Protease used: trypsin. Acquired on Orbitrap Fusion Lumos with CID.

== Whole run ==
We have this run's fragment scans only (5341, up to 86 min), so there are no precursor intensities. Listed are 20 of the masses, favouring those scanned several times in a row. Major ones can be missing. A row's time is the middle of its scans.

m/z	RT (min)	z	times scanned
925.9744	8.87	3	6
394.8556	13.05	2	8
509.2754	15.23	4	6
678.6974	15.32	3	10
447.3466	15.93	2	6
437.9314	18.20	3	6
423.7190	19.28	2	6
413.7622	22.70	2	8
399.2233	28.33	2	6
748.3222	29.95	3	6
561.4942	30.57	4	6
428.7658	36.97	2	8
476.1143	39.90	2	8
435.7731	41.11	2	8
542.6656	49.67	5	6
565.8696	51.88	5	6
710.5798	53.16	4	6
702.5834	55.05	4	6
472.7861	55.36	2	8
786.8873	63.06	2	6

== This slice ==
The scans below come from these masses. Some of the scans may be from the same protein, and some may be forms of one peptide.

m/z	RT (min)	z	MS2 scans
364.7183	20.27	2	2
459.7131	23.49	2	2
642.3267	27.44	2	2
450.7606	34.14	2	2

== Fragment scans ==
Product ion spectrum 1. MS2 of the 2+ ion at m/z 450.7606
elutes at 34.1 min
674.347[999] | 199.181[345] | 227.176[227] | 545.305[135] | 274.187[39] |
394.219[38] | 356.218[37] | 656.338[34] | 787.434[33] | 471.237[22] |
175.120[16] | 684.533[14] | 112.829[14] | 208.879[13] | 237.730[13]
Call: IIEVVDGR
Confidence in the match: 95%
Lower-ranked matches: n/a
Peak annotations:
- 175.120: y1+
- 199.181: a2+
- 227.176: b2+
- 356.218: b3+
- 394.219: y7++
- 545.305: y5+
- 656.338: y6-H2O+
- 674.347: y6+
- 787.434: y7+

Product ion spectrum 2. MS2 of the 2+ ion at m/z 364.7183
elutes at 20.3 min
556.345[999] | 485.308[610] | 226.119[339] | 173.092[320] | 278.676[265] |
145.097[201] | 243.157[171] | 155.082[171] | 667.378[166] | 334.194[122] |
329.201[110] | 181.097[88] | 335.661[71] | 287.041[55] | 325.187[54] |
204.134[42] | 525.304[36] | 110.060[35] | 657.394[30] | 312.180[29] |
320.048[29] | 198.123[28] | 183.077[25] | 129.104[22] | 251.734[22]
Call: ATAPAIGK
Confidence in the match: 98%
Lower-ranked matches: n/a
Peak annotations:
- 129.104: y1-H2O+
- 145.097: a2+
- 155.082: b2-H2O+
- 173.092: b2+
- 204.134: y2+
- 226.119: b3-H2O+
- 243.157: y5++
- 278.676: y6++
- 329.201: y7++
- 485.308: y5+
- 525.304: b6+
- 556.345: y6+
- 657.394: y7+

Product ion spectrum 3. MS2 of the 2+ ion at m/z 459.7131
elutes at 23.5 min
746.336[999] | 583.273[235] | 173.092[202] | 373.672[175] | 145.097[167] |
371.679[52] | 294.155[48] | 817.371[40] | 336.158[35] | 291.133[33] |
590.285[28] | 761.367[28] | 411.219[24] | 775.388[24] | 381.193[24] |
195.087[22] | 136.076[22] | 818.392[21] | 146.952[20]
Call: TAYGDYTK
Confidence in the match: 98%
Lower-ranked matches: n/a
Peak annotations:
- 136.076: Y immonium
- 145.097: a2+
- 173.092: b2+
- 336.158: b3+
- 373.672: y6++
- 411.219: y3+
- 583.273: y5+
- 746.336: y6+
- 817.371: y7+

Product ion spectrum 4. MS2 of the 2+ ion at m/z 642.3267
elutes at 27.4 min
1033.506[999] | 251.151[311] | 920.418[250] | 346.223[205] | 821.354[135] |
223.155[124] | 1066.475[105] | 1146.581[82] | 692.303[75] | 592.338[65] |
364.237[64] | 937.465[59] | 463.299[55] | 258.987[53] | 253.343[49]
Call: HILVETEDEAK
Confidence in the match: 99%
Lower-ranked matches: n/a
Peak annotations:
- 223.155: a2+
- 251.151: b2+
- 346.223: b3-H2O+
- 364.237: b3+
- 463.299: b4+
- 592.338: b5+
- 692.303: y6+
- 821.354: y7+
- 920.418: y8+
- 937.465: b8+
- 1033.506: y9+
- 1146.581: y10+

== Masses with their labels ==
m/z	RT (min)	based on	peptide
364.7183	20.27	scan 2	ATAPAIGK
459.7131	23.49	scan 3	TAYGDYTK
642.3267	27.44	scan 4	HILVETEDEAK
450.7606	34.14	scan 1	IIEVVDGR